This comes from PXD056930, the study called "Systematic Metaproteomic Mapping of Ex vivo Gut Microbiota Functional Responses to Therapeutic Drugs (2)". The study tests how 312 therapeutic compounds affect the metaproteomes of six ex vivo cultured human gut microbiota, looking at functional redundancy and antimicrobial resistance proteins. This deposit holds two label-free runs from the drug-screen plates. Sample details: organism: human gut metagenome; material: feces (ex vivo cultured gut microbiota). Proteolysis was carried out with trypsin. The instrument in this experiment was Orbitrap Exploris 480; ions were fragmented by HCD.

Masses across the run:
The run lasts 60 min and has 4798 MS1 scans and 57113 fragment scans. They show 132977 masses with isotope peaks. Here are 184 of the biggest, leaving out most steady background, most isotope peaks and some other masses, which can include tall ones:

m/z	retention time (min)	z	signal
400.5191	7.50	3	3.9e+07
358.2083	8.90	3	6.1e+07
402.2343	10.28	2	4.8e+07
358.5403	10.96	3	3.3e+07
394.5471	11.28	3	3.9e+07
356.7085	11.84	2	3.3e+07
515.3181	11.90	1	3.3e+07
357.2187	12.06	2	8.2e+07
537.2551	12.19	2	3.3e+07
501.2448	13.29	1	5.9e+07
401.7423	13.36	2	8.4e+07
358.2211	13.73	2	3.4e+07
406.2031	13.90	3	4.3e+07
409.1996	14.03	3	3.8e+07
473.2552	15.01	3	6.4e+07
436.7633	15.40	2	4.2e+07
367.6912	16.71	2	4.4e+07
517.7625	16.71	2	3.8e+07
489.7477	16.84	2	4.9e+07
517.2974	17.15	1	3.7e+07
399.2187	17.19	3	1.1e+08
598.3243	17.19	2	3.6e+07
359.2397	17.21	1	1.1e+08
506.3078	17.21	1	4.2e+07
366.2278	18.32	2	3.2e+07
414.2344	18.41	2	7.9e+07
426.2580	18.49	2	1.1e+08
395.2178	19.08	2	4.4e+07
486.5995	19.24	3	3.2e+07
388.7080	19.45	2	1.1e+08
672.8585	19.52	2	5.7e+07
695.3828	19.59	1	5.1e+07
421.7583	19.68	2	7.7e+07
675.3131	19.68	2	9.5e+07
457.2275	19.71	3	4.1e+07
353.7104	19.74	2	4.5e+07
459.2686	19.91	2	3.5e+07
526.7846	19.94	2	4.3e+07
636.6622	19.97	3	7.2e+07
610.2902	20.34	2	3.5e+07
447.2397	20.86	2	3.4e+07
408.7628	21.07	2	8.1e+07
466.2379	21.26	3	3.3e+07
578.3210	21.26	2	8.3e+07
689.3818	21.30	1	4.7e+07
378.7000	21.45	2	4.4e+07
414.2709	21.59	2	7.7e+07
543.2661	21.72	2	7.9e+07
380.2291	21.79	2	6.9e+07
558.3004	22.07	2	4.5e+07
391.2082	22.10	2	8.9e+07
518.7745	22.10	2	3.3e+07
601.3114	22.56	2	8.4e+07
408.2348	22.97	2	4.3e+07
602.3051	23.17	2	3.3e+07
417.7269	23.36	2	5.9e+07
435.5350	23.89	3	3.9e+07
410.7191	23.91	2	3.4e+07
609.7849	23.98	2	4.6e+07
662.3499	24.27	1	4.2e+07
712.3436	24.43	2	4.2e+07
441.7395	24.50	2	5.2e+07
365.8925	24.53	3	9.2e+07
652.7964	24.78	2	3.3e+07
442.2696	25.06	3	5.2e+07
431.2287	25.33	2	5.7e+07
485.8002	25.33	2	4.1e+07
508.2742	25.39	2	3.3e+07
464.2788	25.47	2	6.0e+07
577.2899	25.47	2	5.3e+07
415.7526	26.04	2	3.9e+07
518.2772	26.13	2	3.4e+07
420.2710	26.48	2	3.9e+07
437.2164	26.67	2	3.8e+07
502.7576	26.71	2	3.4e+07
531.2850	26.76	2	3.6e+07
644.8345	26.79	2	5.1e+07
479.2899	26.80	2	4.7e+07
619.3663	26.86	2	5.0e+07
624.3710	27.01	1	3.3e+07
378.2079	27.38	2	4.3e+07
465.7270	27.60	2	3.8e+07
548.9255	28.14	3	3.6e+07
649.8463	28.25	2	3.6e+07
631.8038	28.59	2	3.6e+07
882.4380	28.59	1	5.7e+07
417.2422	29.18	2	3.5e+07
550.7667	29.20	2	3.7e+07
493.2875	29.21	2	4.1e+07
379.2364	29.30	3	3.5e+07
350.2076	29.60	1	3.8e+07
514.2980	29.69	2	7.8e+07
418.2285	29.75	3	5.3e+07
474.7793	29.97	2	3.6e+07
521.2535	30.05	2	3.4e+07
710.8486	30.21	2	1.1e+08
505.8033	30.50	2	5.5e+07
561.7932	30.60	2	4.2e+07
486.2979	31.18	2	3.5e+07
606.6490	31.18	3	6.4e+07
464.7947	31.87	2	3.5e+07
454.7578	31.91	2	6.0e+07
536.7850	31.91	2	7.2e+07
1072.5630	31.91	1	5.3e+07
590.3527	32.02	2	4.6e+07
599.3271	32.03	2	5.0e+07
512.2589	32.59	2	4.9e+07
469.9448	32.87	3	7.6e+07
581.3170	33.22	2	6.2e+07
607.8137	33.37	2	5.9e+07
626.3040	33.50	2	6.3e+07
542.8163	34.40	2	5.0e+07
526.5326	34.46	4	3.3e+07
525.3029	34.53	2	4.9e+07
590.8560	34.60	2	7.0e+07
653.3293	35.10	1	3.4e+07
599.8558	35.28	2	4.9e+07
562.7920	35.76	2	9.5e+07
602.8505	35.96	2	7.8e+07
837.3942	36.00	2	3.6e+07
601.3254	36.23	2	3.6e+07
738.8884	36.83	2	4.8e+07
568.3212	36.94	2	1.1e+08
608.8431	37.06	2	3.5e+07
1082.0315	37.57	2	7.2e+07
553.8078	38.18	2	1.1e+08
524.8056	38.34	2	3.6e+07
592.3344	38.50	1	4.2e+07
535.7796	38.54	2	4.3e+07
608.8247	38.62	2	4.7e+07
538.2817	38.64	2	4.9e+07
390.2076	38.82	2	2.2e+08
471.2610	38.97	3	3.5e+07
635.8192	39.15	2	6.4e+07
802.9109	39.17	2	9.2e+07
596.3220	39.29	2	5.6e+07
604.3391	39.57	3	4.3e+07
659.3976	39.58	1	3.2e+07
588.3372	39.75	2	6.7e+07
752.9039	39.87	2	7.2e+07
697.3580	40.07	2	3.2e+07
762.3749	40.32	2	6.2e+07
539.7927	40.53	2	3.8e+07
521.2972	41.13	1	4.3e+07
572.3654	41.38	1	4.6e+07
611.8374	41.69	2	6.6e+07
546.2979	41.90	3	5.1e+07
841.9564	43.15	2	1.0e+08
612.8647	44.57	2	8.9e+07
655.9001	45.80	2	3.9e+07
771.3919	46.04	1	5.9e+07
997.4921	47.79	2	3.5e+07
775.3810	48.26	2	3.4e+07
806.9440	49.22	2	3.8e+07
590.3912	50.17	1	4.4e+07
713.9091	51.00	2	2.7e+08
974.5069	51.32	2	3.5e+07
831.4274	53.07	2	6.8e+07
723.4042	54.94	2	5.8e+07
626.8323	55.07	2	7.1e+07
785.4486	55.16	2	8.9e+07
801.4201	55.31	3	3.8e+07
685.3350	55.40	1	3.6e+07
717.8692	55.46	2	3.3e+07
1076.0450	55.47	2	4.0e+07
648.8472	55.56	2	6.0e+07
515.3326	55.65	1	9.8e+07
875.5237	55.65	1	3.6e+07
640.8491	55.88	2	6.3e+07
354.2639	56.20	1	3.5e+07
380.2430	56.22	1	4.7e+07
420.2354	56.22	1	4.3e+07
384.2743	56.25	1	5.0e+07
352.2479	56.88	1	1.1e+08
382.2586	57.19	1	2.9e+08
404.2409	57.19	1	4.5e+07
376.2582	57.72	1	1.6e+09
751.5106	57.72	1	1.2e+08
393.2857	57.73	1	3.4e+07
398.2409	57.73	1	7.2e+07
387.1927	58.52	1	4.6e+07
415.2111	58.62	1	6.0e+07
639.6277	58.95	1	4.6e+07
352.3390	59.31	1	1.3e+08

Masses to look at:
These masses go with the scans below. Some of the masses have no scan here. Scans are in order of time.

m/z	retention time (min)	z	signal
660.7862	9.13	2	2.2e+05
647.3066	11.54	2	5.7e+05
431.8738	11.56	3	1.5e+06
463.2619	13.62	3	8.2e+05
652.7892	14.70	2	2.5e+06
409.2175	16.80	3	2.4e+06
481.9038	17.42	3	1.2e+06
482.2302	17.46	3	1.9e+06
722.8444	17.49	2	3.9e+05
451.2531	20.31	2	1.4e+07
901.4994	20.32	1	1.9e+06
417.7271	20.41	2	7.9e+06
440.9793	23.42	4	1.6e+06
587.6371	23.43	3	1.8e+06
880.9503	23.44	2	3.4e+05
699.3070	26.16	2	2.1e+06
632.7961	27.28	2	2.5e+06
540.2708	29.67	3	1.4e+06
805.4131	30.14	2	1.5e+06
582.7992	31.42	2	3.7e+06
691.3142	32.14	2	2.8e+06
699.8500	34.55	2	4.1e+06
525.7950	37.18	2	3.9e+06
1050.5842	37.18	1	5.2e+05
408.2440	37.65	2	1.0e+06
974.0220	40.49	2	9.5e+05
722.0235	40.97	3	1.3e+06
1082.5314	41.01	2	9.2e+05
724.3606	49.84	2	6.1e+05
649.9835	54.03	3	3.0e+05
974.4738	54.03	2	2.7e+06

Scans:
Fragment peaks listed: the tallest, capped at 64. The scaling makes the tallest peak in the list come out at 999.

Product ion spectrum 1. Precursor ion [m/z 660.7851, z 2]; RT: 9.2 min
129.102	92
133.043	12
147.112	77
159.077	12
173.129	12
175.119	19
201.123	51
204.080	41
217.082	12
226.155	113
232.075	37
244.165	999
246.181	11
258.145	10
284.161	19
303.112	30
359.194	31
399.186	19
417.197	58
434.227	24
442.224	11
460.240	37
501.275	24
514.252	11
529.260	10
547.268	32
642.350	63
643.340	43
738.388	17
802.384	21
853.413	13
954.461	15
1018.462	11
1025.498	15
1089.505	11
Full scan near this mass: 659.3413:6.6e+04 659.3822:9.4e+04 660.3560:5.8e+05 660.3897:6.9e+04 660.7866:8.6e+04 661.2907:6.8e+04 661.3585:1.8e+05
Best match: C[Carbamidomethyl]AATDGPM[Oxidation]PQTR
Match probability: 0.70
Peak identities: 133.043 [a1] | 175.119 [y1] | 204.080 [a2] | 232.075 [b2] | 303.112 [b3] | 501.275 [y4] | 738.388 [y7-CH4SO] | 802.384 [y7] | 853.413 [y8-CH4SO] | 954.461 [y9-CH4SO] | 1018.462 [y9] | 1025.498 [y10-CH4SO] | 1089.505 [y10]

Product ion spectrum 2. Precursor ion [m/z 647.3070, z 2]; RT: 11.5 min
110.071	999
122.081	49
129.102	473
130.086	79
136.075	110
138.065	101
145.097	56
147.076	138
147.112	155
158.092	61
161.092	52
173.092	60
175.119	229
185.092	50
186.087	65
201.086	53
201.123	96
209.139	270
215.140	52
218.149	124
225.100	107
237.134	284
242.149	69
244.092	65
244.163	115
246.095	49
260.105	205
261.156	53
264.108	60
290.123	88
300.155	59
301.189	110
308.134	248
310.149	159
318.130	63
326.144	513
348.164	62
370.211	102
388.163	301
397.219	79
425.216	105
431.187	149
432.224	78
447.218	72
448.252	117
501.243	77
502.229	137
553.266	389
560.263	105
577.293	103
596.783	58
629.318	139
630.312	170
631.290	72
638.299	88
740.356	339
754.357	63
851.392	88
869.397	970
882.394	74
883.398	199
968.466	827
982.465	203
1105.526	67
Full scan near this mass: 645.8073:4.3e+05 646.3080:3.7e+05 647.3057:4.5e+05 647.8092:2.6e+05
Best match: TSHVEYETATR
Match probability: 0.99
Peak identities: 110.071 [imm. H] | 136.075 [imm. Y] | 145.097 [int TA-CO] | 158.092 [y1-NH3] | 161.092 [a2] | 173.092 [int TA] | 175.119 [y1] | 209.139 [int HV-CO] | 225.100 [int SH] | 237.134 [int HV] | 308.134 [b3-H2O] | 326.144 [b3] | 397.219 [a4] | 425.216 [b4] | 448.252 [y4] | 553.266 [y9++] | 560.263 [y5-NH3] | 577.293 [y5] | 596.783 [y10++] | 638.299 [p-H2O++] | 740.356 [y6] | 851.392 [y7-H2O] | 869.397 [y7] | 968.466 [y8] | 1105.526 [y9]

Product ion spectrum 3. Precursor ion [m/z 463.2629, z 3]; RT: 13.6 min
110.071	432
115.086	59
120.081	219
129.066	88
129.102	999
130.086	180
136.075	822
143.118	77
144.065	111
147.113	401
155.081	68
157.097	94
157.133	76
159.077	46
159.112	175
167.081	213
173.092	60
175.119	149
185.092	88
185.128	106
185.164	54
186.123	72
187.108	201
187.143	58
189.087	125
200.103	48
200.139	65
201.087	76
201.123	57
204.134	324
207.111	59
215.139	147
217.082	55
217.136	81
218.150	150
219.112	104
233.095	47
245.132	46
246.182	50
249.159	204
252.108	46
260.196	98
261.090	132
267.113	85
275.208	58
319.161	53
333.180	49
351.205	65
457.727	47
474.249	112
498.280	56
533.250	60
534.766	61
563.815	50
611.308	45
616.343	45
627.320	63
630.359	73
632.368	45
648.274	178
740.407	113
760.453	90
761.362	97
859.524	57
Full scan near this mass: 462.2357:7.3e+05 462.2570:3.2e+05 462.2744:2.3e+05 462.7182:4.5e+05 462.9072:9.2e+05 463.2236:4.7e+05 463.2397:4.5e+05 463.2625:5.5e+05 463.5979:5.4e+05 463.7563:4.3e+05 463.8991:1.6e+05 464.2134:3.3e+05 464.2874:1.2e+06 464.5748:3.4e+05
Best match: VGAATEVELKDKK
Match probability: 0.90
Peak identities: 129.102 [a2] | 130.086 [y1-NH3] | 147.113 [y1] | 157.097 [b2] | 187.108 [y3-NH3++] | 200.103 [int GAA] | 200.139 [a3] | 275.208 [y2] | 616.343 [y11++] | 760.453 [y6] | 859.524 [y7]

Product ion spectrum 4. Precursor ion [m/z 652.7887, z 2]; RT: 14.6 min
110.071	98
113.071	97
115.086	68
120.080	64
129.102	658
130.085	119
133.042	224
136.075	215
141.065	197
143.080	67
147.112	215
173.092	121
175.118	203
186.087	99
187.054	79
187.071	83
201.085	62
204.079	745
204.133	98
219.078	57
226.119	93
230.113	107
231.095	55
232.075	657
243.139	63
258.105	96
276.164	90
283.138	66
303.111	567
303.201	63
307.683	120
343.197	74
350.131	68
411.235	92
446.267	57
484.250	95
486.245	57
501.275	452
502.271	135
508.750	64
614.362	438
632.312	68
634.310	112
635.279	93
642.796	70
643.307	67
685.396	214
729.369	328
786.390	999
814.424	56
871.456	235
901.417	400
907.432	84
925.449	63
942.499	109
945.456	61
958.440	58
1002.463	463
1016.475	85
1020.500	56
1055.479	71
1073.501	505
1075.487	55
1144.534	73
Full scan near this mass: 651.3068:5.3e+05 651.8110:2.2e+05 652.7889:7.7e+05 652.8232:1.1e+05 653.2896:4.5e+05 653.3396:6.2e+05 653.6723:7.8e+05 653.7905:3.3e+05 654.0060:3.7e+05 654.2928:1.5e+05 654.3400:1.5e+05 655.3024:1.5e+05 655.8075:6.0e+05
Best match: C[Carbamidomethyl]AATDGPMPQTR
Match probability: 0.99
Peak identities: 115.086 [int AA-CO] | 133.042 [a1] | 143.080 [int AA] | 173.092 [int AT] | 175.118 [y1] | 204.079 [a2] | 226.119 [int PQ] | 230.113 [int QT] | 232.075 [b2] | 276.164 [y2] | 303.111 [b3] | 484.250 [y4-NH3] | 501.275 [y4] | 632.312 [y5] | 729.369 [y6] | 786.390 [y7] | 901.417 [y8] | 1002.463 [y9] | 1073.501 [y10] | 1144.534 [y11]

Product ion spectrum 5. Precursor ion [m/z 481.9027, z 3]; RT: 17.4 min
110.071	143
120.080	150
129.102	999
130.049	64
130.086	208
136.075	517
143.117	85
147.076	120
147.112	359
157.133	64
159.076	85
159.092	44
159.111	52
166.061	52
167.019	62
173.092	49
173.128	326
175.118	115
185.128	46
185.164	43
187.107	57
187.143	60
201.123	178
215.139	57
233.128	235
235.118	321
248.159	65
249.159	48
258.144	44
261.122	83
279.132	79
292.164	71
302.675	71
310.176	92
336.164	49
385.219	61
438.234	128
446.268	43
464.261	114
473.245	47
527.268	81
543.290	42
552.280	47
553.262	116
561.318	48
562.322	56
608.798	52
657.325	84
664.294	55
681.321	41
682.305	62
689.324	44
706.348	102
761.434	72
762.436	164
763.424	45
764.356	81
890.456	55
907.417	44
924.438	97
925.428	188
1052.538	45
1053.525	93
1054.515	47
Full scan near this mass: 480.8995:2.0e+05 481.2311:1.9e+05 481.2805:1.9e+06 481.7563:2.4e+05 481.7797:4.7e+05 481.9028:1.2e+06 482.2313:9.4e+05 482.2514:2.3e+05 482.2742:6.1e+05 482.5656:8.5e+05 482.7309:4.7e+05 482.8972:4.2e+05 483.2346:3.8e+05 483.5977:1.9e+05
Best match: MPYKGSVENGAYK
Match probability: 0.99
Peak identities: 129.102 [y1-H2O] | 130.086 [y1-NH3] | 136.075 [imm. Y] | 147.076 [y2-NH3++] | 147.112 [y1] | 292.164 [y2-H2O] | 310.176 [y2] | 438.234 [y4] | 552.280 [y5] | 664.294 [y6-NH3] | 681.321 [y6] | 907.417 [y9-NH3] | 924.438 [y9] | 1052.538 [y10]

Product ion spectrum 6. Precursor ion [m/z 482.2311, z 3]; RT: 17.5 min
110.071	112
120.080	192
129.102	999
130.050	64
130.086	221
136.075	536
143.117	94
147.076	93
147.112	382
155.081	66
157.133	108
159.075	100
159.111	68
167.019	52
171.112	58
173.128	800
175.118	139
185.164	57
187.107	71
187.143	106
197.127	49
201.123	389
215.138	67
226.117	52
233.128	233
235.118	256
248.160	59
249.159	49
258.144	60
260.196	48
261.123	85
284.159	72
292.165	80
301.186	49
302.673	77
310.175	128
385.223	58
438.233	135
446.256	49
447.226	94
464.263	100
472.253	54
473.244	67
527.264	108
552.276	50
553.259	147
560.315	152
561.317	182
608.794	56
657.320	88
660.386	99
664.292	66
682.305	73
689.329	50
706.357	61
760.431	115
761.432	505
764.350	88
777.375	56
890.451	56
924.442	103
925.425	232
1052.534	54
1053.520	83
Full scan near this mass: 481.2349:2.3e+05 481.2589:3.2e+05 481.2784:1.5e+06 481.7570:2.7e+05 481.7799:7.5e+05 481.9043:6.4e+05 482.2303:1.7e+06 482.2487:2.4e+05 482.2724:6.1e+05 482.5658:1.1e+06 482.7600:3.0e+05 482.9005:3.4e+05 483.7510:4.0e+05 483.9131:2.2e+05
Against scan 5, the neutral mass is about 0.99 Da heavier. Recurring here: scan 5's y1, y2 and y4. Moved by the same mass: that scan's y5 to 553.259, y6 to 682.305, y9 to 925.425, y10 to 1053.520.
Best match: MPYKGSVEN[Deamidated]GAYK
Match probability: 0.99
Peak identities: 129.102 [y1-H2O] | 130.086 [y1-NH3] | 136.075 [imm. Y] | 147.076 [y2-NH3++] | 147.112 [y1] | 292.165 [y2-H2O] | 310.175 [y2] | 438.233 [y4] | 527.264 [y10++] | 553.259 [y5] | 608.794 [y11++] | 657.320 [y12++] | 664.292 [y6-H2O] | 682.305 [y6] | 764.350 [y7-NH3] | 925.425 [y9] | 1053.520 [y10]

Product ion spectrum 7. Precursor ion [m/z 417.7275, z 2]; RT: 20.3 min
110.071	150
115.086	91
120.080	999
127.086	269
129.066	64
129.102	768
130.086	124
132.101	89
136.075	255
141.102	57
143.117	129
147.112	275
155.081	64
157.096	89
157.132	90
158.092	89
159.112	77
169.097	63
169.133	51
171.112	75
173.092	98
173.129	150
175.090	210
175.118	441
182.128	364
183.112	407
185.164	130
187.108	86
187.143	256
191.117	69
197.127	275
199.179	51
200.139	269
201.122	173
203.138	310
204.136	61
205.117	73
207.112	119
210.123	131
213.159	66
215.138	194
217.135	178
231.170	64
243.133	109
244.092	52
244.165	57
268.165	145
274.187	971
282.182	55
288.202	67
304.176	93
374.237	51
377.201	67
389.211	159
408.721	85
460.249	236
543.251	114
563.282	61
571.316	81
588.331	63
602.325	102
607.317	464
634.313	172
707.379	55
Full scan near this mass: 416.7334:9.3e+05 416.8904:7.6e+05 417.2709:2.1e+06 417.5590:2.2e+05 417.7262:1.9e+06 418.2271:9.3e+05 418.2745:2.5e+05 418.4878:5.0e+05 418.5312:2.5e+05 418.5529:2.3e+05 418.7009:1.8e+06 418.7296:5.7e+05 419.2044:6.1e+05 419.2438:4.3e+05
Best match: QVFADVR
Match probability: 0.99
Peak identities: 120.080 [imm. F] | 158.092 [y1-NH3] | 175.118 [y1] | 200.139 [a2] | 210.123 [b2-H2O] | 274.187 [y2] | 389.211 [y3] | 408.721 [p-H2O++] | 460.249 [y4] | 543.251 [b5-H2O] | 607.317 [y5]

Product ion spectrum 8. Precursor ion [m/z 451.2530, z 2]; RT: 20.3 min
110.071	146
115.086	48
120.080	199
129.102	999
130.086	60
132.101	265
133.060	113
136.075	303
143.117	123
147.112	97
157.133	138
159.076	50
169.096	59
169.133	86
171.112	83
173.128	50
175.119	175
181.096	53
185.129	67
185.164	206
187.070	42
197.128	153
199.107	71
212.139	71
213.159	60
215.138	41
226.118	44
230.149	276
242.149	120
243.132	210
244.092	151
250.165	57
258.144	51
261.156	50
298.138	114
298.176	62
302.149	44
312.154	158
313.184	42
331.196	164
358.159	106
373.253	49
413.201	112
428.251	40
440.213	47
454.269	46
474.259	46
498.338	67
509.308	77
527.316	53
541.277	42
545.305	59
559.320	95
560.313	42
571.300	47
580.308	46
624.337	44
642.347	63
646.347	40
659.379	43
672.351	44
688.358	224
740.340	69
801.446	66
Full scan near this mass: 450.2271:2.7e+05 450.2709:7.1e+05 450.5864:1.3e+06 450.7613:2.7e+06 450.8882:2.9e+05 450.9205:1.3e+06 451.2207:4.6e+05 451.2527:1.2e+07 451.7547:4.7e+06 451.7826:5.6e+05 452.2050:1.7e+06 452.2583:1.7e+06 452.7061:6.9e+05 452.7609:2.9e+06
Best match: TKTPVDQL
Match probability: 0.99
Peak identities: 132.101 [y1] | 212.139 [b2-H2O] | 230.149 [b2] | 242.149 [y2-H2O] | 243.132 [y2-NH3] | 298.176 [int TPV] | 312.154 [int PVD] | 313.184 [b3-H2O] | 331.196 [b3] | 358.159 [y3-NH3] | 413.201 [int TPVD] | 428.251 [b4] | 440.213 [int PVDQ] | 474.259 [y4] | 509.308 [b5-H2O] | 527.316 [b5] | 571.300 [y5] | 624.337 [b6-H2O] | 642.347 [b6] | 672.351 [y6]

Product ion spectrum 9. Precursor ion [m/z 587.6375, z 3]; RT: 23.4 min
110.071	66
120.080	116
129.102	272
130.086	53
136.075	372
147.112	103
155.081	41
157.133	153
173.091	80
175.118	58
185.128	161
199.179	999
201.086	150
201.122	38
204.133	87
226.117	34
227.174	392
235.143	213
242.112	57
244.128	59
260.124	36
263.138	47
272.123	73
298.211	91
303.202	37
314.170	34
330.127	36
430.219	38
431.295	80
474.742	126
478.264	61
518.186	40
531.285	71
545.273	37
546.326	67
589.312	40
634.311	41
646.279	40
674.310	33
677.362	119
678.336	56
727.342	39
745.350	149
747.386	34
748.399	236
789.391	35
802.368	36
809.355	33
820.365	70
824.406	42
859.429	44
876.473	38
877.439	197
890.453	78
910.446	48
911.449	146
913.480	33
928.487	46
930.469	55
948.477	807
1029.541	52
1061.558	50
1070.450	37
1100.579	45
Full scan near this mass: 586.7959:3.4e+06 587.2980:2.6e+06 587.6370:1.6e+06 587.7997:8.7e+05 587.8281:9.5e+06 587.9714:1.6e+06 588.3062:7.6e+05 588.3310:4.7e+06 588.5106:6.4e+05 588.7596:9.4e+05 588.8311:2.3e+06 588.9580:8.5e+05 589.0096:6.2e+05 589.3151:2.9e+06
Best match: IAEEAFATGKQHPSFK
Match probability: 0.90
Peak identities: 110.071 [imm. H] | 120.080 [imm. F] | 129.102 [y1-H2O] | 130.086 [y1-NH3] | 147.112 [y1] | 157.133 [a2] | 185.128 [b2] | 314.170 [b3] | 478.264 [y4] | 824.406 [y15++] | 928.487 [y8] | 1029.541 [y9] | 1100.579 [y10]
Probable co-eluting peptide: LIAEAMDKVGK (2+, m/z 587.83): 204.133 [y2] | 227.174 [b2] | 298.211 [b3] | 303.202 [y3] | 431.295 [y4] | 546.326 [y5] | 677.362 [y6] | 748.399 [y7] | 877.439 [y8] | 948.477 [y9] | 1061.558 [y10]

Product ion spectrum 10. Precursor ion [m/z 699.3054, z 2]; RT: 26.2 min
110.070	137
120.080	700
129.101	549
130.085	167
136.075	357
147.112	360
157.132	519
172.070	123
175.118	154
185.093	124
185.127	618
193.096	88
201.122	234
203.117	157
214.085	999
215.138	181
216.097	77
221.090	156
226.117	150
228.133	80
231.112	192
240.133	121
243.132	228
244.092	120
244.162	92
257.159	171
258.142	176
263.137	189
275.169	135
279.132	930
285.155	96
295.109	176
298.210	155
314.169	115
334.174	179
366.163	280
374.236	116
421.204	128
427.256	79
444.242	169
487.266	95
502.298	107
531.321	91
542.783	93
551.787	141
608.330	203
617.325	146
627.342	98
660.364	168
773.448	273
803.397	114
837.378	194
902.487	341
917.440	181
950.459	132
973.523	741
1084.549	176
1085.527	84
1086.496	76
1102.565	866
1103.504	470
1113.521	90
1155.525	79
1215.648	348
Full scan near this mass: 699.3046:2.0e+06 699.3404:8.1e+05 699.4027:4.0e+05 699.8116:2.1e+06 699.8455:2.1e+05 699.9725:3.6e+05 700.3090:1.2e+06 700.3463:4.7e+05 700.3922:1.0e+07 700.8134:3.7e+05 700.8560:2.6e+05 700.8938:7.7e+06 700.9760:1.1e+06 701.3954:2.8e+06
Best match: FM[Oxidation]GENWDQVQK
Match probability: 0.90
Peak identities: 120.080 [imm. F] | 129.101 [y1-H2O] | 130.085 [y1-NH3] | 147.112 [y1] | 231.112 [b2-CH4SO] | 257.159 [y2-H2O] | 258.142 [y2-NH3] | 275.169 [y2] | 295.109 [b2] | 374.236 [y3] | 502.298 [y4] | 617.325 [y5] | 803.397 [y6] | 917.440 [y7] | 1103.504 [y9]

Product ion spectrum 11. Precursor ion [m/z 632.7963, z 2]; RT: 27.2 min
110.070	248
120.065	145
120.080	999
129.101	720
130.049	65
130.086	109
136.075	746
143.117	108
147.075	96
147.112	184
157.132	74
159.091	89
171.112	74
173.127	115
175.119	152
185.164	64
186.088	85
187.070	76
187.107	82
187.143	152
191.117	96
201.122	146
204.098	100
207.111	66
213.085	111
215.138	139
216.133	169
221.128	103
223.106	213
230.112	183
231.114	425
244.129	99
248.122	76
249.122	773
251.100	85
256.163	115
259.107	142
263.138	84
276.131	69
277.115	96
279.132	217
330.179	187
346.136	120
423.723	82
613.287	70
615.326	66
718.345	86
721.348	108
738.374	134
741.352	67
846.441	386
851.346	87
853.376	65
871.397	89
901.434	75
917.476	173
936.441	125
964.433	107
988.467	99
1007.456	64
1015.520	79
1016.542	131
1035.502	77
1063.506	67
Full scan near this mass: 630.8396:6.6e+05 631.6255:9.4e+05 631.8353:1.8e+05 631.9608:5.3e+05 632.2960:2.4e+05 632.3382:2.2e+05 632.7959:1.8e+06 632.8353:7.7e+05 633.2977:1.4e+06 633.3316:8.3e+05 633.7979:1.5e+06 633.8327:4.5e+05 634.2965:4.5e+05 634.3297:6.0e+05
Best match: EFSYSKFQQT
Match probability: 0.99
Peak identities: 120.065 [y1] | 120.080 [imm. F] | 136.075 [imm. Y] | 230.112 [y2-H2O] | 248.122 [y2] | 249.122 [a2] | 259.107 [b2-H2O] | 277.115 [b2] | 346.136 [b3-H2O] | 721.348 [y6-NH3] | 738.374 [y6] | 871.397 [b7-H2O] | 901.434 [y7] | 988.467 [y8]

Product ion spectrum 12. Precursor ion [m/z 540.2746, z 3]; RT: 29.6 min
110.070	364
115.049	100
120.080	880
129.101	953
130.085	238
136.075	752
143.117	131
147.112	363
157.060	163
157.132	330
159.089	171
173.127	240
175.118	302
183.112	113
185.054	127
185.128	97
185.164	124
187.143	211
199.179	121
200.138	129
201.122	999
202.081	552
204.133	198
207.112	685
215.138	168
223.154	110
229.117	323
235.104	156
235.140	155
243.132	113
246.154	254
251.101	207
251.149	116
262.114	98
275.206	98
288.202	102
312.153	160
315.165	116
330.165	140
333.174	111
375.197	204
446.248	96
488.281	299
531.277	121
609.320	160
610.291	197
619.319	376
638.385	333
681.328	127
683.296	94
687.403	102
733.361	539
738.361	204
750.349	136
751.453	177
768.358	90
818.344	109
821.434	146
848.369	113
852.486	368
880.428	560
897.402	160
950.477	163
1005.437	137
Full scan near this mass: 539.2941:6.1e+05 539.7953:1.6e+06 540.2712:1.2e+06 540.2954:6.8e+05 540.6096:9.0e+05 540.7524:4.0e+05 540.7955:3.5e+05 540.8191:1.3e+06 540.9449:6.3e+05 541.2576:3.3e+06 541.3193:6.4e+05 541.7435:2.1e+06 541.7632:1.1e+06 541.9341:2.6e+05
Best match: HISTGGGASLEYLEGK
Match probability: 0.99
Peak identities: 110.070 [imm. H] | 129.101 [y1-H2O] | 130.085 [y1-NH3] | 136.075 [imm. Y] | 147.112 [y1] | 204.133 [y2] | 223.154 [a2] | 251.149 [b2] | 312.153 [int SLE-H2O] | 315.165 [y3-H2O] | 330.165 [int SLE] | 333.174 [y3] | 609.320 [y5] | 610.291 [b7] | 681.328 [b8] | 738.361 [y6] | 750.349 [b9-H2O] | 768.358 [b9]

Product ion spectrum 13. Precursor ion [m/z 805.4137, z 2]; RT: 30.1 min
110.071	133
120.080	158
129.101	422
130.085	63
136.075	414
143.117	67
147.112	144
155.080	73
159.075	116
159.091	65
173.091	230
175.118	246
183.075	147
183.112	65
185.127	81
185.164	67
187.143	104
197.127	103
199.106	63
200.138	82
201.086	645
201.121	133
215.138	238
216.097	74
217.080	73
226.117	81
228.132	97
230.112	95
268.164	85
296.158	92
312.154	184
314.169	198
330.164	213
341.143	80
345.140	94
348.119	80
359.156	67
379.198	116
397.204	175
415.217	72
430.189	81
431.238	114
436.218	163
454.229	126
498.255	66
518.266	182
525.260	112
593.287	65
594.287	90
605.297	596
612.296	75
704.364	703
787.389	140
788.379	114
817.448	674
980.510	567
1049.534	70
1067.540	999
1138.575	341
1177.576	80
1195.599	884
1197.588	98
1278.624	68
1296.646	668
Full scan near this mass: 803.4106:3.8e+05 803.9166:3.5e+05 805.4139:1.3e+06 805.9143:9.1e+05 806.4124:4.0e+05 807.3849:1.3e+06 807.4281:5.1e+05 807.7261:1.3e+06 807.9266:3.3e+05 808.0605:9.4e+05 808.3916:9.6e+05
Best match: EALTGASYIVSSGGAAR
Match probability: 0.99
Peak identities: 136.075 [imm. Y] | 159.075 [int TG] | 173.091 [a2] | 175.118 [y1] | 183.075 [b2-H2O] | 185.127 [int AL] | 187.143 [int LT-CO] | 197.127 [int LT-H2O] | 201.086 [b2] | 215.138 [int LT] | 216.097 [int GAS] | 230.112 [int TGA] | 296.158 [b3-H2O] | 314.169 [b3] | 397.204 [b4-H2O] | 415.217 [b4] | 431.238 [y5] | 454.229 [b5-H2O] | 518.266 [y6] | 525.260 [b6-H2O] | 605.297 [y7] | 612.296 [b7-H2O] | 704.364 [y8] | 817.448 [y9] | 980.510 [y10] | 1049.534 [y11-H2O] | 1067.540 [y11] | 1138.575 [y12] | 1195.599 [y13] | 1278.624 [y14-H2O] | 1296.646 [y14]

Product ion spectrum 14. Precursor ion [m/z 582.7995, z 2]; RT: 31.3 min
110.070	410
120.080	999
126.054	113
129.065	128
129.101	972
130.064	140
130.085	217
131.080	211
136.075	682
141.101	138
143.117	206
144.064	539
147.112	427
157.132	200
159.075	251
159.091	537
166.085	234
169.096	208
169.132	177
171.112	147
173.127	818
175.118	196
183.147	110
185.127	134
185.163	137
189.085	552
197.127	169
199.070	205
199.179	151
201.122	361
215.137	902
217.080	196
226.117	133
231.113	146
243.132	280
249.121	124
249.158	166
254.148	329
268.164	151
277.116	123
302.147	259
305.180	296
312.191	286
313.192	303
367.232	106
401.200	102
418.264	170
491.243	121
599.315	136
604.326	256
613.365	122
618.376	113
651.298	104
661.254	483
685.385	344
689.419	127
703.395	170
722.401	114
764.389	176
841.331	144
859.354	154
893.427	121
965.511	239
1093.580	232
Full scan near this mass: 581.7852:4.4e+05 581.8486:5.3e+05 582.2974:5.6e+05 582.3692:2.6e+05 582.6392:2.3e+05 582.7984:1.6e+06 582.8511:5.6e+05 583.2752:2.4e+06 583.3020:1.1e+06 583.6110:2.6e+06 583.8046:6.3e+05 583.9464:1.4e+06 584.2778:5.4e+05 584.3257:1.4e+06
Best match: ASLELNNKEF
Match probability: 0.85
Peak identities: 120.080 [imm. F] | 131.080 [a2] | 159.075 [b2] | 166.085 [y1] | 254.148 [b3-H2O] | 277.116 [y2-H2O] | 401.200 [b4] | 651.298 [y5] | 764.389 [y6] | 893.427 [y7]

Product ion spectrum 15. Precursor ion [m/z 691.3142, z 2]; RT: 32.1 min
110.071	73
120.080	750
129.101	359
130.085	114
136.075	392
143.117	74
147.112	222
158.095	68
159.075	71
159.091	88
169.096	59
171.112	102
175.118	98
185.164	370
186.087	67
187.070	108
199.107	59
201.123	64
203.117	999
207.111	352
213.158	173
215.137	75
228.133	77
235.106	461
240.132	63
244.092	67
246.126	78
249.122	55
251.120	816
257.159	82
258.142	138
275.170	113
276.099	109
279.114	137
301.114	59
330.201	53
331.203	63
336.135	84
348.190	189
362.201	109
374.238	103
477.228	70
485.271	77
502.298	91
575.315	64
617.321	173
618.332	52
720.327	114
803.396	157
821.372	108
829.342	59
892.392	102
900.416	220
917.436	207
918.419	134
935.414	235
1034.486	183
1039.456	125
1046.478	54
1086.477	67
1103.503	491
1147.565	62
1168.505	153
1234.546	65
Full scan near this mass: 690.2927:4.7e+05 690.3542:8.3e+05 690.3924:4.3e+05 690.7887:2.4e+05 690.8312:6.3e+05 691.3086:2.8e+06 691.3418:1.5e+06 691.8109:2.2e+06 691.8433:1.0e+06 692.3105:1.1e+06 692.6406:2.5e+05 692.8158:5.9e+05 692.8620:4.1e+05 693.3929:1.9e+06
Relative to scan 10, the neutral mass is about 15.98 Da lighter. Shared peaks include scan 10's y1, y2, y3, y4, y5, y6, y7 and y9.
Best match: FMGENWDQVQK
Match probability: 0.99
Peak identities: 120.080 [imm. F] | 129.101 [y1-H2O] | 130.085 [y1-NH3] | 147.112 [y1] | 159.091 [imm. W] | 251.120 [a2] | 257.159 [y2-H2O] | 258.142 [y2-NH3] | 275.170 [y2] | 279.114 [b2] | 301.114 [int GEN] | 336.135 [b3] | 374.238 [y3] | 485.271 [y4-NH3] | 502.298 [y4] | 617.321 [y5] | 803.396 [y6] | 900.416 [y7-NH3] | 917.436 [y7] | 1046.478 [y8] | 1086.477 [y9-NH3] | 1103.503 [y9] | 1234.546 [y10]

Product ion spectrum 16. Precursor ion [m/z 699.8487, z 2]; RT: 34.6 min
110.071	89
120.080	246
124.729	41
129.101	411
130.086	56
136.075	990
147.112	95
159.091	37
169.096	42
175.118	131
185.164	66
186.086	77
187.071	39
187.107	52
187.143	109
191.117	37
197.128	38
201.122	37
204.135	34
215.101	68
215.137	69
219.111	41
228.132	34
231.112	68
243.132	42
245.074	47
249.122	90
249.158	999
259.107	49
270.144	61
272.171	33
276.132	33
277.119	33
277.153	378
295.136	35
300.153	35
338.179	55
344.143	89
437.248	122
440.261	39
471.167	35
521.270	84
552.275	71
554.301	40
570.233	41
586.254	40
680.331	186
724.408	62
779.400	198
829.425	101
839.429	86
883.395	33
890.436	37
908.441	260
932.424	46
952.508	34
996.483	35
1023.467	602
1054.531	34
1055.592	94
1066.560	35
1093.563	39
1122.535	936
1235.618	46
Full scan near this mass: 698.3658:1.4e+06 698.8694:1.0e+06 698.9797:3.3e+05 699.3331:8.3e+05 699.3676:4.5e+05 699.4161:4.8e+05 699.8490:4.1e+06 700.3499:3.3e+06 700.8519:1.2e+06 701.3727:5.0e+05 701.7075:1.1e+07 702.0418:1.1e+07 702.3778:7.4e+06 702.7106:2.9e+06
Best match: YIVDEVQDVYR
Match probability: 0.99
Peak identities: 136.075 [imm. Y] | 175.118 [y1] | 187.107 [int VD-CO] | 215.101 [int VD] | 228.132 [int VQ] | 245.074 [int DE] | 249.158 [a2] | 277.153 [b2] | 338.179 [y2] | 344.143 [int VDE] | 437.248 [y3] | 552.275 [y4] | 680.331 [y5] | 779.400 [y6] | 890.436 [y7-H2O] | 908.441 [y7] | 1023.467 [y8] | 1122.535 [y9] | 1235.618 [y10]

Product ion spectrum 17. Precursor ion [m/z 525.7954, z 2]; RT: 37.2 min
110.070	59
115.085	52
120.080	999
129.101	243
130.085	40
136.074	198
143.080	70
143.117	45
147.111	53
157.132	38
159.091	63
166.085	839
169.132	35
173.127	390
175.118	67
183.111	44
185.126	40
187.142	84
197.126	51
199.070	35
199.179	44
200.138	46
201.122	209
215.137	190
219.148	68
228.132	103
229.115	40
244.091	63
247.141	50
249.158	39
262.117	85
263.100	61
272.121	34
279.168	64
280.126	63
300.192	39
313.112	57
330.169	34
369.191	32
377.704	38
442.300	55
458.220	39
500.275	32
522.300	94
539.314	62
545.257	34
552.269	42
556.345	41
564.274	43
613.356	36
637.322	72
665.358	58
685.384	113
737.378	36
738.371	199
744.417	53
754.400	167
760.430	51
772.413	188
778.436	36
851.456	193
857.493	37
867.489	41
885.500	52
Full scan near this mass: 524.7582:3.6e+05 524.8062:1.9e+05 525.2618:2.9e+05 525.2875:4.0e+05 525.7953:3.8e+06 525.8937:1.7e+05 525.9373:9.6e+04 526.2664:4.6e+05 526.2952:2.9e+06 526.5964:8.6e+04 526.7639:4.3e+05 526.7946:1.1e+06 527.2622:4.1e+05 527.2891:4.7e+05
Best match: KVTLNESIF
Match probability: 0.99
Peak identities: 120.080 [imm. F] | 166.085 [y1] | 173.127 [int VT-CO] | 183.111 [int VT-H2O] | 187.142 [int TL-CO] | 197.126 [int TL-H2O] | 200.138 [int LN-CO] | 201.122 [int VT] | 215.137 [int TL] | 228.132 [int LN] | 244.091 [int NE] | 279.168 [y2] | 377.704 [b7-H2O++] | 442.300 [b4] | 458.220 [int TLNE] | 539.314 [b5-NH3] | 556.345 [b5] | 685.384 [b6] | 744.417 [a7] | 754.400 [b7-H2O] | 772.413 [b7] | 867.489 [b8-H2O] | 885.500 [b8]

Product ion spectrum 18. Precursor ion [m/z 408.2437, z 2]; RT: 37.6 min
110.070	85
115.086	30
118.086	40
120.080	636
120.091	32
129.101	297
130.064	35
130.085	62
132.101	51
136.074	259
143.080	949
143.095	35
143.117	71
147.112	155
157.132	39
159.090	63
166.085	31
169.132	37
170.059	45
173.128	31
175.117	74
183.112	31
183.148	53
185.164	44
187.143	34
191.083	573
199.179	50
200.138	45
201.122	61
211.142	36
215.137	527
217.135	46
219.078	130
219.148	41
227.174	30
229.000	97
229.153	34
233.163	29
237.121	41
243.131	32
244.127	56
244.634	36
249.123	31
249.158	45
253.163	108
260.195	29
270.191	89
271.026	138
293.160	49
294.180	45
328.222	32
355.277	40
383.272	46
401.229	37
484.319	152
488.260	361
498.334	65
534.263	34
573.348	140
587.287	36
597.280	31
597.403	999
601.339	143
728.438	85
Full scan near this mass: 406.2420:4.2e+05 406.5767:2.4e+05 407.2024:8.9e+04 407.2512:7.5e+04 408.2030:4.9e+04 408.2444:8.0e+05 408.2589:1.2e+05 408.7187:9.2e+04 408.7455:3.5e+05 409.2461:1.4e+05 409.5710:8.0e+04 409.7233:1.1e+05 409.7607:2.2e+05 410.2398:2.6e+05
Best match: none found

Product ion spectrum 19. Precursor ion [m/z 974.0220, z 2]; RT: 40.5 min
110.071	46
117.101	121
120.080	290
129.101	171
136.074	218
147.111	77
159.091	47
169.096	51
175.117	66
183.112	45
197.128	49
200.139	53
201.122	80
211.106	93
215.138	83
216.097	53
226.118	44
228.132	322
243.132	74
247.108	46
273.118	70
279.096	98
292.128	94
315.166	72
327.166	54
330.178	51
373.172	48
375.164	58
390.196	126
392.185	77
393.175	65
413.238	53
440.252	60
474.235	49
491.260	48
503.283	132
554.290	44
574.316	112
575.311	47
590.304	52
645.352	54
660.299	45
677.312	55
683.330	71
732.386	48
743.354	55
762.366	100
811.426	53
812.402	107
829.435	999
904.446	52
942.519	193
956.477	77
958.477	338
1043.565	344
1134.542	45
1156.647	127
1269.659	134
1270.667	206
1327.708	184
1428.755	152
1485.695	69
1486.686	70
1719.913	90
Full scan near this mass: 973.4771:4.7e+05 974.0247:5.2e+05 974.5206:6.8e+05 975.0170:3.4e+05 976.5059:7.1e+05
Best match: VQSGFTGNITLPSAALNEK
Match probability: 0.90
Peak identities: 120.080 [imm. F] | 129.101 [y1-H2O] | 147.111 [y1] | 197.128 [int IT-H2O] | 200.139 [a2] | 211.106 [b2-NH3] | 215.138 [int IT] | 216.097 [int QS] | 228.132 [b2] | 273.118 [int QSG] | 292.128 [int SGF] | 315.166 [b3] | 327.166 [int PSAA] | 373.172 [y3-NH3] | 390.196 [y3] | 393.175 [int SGFT] | 503.283 [y4] | 554.290 [int PSAALN] | 574.316 [y5] | 645.352 [y6] | 660.299 [b7-NH3] | 732.386 [y7] | 811.426 [y8-H2O] | 812.402 [y8-NH3] | 829.435 [y8] | 904.446 [b9] | 942.519 [y9] | 1043.565 [y10] | 1156.647 [y11] | 1327.708 [y13] | 1428.755 [y14]

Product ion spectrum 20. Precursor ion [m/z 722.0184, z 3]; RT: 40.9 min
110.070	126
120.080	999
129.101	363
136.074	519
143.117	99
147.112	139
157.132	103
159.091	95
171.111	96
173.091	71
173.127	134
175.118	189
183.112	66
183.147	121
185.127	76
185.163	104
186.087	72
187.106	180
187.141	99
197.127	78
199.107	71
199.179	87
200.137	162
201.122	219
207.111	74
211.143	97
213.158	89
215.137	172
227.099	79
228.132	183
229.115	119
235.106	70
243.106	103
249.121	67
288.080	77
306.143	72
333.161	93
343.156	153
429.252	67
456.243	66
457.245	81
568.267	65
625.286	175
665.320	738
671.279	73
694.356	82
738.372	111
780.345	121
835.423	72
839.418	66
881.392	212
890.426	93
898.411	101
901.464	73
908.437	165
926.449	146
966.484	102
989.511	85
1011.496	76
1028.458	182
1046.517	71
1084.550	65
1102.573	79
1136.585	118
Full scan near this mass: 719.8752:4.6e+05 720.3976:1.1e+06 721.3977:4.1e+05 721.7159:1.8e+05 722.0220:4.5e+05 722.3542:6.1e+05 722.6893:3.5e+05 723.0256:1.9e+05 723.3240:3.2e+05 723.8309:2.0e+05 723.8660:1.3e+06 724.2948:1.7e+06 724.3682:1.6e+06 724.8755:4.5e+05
Best match: STADHIITSPLFTDPTYER
Match probability: 0.90
Peak identities: 110.070 [imm. H] | 120.080 [imm. F] | 136.074 [imm. Y] | 171.111 [int PT-CO] | 173.091 [int TA] | 175.118 [y1] | 183.147 [int PL-CO] | 187.141 [int IT-CO] | 197.127 [int IT-H2O] | 199.107 [int PT] | 211.143 [int PL] | 215.137 [int IT] | 249.121 [int FT] | 333.161 [y5++] | 568.267 [y4] | 625.286 [b6] | 665.320 [y5] | 738.372 [b7] | 780.345 [y6] | 839.418 [b8] | 881.392 [y7] | 908.437 [b9-H2O] | 926.449 [b9] | 1028.458 [y8] | 1136.585 [b11]

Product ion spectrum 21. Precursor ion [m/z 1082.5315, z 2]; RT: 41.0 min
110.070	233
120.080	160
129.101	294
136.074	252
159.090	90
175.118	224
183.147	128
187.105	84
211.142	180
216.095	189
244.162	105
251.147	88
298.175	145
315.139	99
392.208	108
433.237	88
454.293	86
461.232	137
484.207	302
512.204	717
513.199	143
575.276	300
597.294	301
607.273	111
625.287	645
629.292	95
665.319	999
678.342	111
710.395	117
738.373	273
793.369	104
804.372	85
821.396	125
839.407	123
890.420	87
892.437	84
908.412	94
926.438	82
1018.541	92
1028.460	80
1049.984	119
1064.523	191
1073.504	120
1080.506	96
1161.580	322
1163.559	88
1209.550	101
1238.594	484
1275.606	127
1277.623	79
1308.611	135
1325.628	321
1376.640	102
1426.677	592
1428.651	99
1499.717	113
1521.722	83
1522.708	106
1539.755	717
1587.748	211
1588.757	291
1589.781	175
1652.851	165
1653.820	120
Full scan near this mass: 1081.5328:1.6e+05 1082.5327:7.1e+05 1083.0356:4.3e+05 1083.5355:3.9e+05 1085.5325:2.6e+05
Same neutral mass as scan 20, at another charge and at about the same time. Recurring here: that scan's b6, b7, y1, y5 and y8.
Best match: STADHIITSPLFTDPTYER
Match probability: 0.90
Peak identities: 110.070 [imm. H] | 120.080 [imm. F] | 136.074 [imm. Y] | 175.118 [y1] | 183.147 [int PL-CO] | 211.142 [int PL] | 251.147 [int HI] | 298.175 [int SPL] | 512.204 [b5] | 597.294 [a6] | 607.273 [b6-H2O] | 625.287 [b6] | 665.319 [y5] | 738.373 [b7] | 1028.460 [y8] | 1238.594 [y10] | 1308.611 [y11-NH3] | 1325.628 [y11] | 1426.677 [y12] | 1499.717 [b14] | 1539.755 [y13] | 1652.851 [y14]

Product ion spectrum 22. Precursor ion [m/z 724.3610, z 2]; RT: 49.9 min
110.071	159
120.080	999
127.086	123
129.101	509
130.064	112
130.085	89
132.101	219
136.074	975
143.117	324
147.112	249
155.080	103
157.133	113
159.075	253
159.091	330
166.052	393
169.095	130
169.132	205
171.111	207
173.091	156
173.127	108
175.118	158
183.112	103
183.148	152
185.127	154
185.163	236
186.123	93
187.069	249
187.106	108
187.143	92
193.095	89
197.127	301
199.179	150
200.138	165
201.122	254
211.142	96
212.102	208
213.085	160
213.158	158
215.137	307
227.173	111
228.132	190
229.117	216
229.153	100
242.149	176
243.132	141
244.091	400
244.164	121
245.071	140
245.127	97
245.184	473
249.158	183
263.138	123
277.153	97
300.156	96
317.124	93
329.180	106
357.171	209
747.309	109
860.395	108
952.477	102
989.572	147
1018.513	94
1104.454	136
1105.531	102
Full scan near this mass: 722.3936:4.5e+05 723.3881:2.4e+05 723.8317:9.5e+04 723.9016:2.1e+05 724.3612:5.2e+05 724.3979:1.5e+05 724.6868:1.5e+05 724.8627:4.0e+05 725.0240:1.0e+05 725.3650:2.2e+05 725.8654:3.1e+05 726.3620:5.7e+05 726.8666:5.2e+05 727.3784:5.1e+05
Best match: DAGLSTSDIDEVIL
Match probability: 0.99
Peak identities: 132.101 [y1] | 159.075 [a2] | 187.069 [b2] | 227.173 [y2-H2O] | 244.091 [b3] | 245.184 [y2] | 329.180 [a4] | 357.171 [b4] | 747.309 [b8] | 860.395 [b9] | 1104.454 [b11]

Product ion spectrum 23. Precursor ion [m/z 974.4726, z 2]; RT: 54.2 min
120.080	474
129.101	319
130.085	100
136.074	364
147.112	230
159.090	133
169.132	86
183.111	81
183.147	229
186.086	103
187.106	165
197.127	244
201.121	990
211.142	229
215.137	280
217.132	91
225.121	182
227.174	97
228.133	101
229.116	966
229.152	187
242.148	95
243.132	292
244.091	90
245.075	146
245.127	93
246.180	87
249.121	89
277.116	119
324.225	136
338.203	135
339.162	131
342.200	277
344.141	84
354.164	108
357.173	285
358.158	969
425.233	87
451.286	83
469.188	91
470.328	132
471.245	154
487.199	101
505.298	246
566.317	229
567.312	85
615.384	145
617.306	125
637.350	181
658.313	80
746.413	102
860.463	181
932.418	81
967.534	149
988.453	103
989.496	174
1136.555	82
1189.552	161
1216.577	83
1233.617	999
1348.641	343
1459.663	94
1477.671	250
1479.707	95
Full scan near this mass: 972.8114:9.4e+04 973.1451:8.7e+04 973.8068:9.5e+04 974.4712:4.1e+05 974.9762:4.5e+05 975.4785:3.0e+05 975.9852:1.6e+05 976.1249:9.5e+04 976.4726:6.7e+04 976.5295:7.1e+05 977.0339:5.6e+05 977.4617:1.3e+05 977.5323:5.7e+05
Best match: DIELEDPFENMGAQLVK
Match probability: 0.99
Peak identities: 120.080 [imm. F] | 129.101 [y1-H2O] | 130.085 [y1-NH3] | 147.112 [y1] | 201.121 [a2] | 215.137 [int IE-CO] | 217.132 [int PF-CO] | 225.121 [int IE-H2O] | 229.116 [b2] | 229.152 [y2-NH3] | 242.148 [int QL] | 243.132 [int IE] | 244.091 [int EN] | 245.075 [int ED] | 245.127 [int PF] | 246.180 [y2] | 249.121 [int FE-CO] | 277.116 [int FE] | 358.158 [b3] | 471.245 [b4] | 487.199 [int ELED] | 615.384 [y6] | 617.306 [y11++] | 746.413 [y7] | 860.463 [y8] | 989.496 [y9] | 1136.555 [y10] | 1216.577 [y11-NH3] | 1233.617 [y11] | 1348.641 [y12] | 1459.663 [y13-H2O] | 1477.671 [y13]

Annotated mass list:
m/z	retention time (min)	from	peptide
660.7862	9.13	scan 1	C[Carbamidomethyl]AATDGPM[Oxidation]PQTR (uncertain)
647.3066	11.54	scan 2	TSHVEYETATR
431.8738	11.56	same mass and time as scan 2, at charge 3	TSHVEYETATR
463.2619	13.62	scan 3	VGAATEVELKDKK
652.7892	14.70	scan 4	C[Carbamidomethyl]AATDGPMPQTR
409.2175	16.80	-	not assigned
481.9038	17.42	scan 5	MPYKGSVENGAYK
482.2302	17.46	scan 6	MPYKGSVEN[Deamidated]GAYK
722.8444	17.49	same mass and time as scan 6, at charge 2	MPYKGSVEN[Deamidated]GAYK
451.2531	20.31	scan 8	TKTPVDQL
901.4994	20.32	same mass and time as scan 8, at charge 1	TKTPVDQL
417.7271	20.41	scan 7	QVFADVR
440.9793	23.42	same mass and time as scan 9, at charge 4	IAEEAFATGKQHPSFK
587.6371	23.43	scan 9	IAEEAFATGKQHPSFK
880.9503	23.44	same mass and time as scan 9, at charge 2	IAEEAFATGKQHPSFK
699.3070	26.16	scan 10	FM[Oxidation]GENWDQVQK
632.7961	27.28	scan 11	EFSYSKFQQT
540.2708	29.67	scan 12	HISTGGGASLEYLEGK
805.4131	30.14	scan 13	EALTGASYIVSSGGAAR
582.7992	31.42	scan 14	ASLELNNKEF
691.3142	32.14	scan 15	FMGENWDQVQK
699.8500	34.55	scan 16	YIVDEVQDVYR
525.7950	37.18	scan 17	KVTLNESIF
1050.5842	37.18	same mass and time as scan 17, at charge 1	KVTLNESIF
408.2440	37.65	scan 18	not assigned
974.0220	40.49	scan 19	VQSGFTGNITLPSAALNEK
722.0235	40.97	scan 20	STADHIITSPLFTDPTYER
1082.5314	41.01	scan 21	STADHIITSPLFTDPTYER
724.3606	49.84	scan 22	DAGLSTSDIDEVIL
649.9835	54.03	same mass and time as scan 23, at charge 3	DIELEDPFENMGAQLVK
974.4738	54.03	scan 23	DIELEDPFENMGAQLVK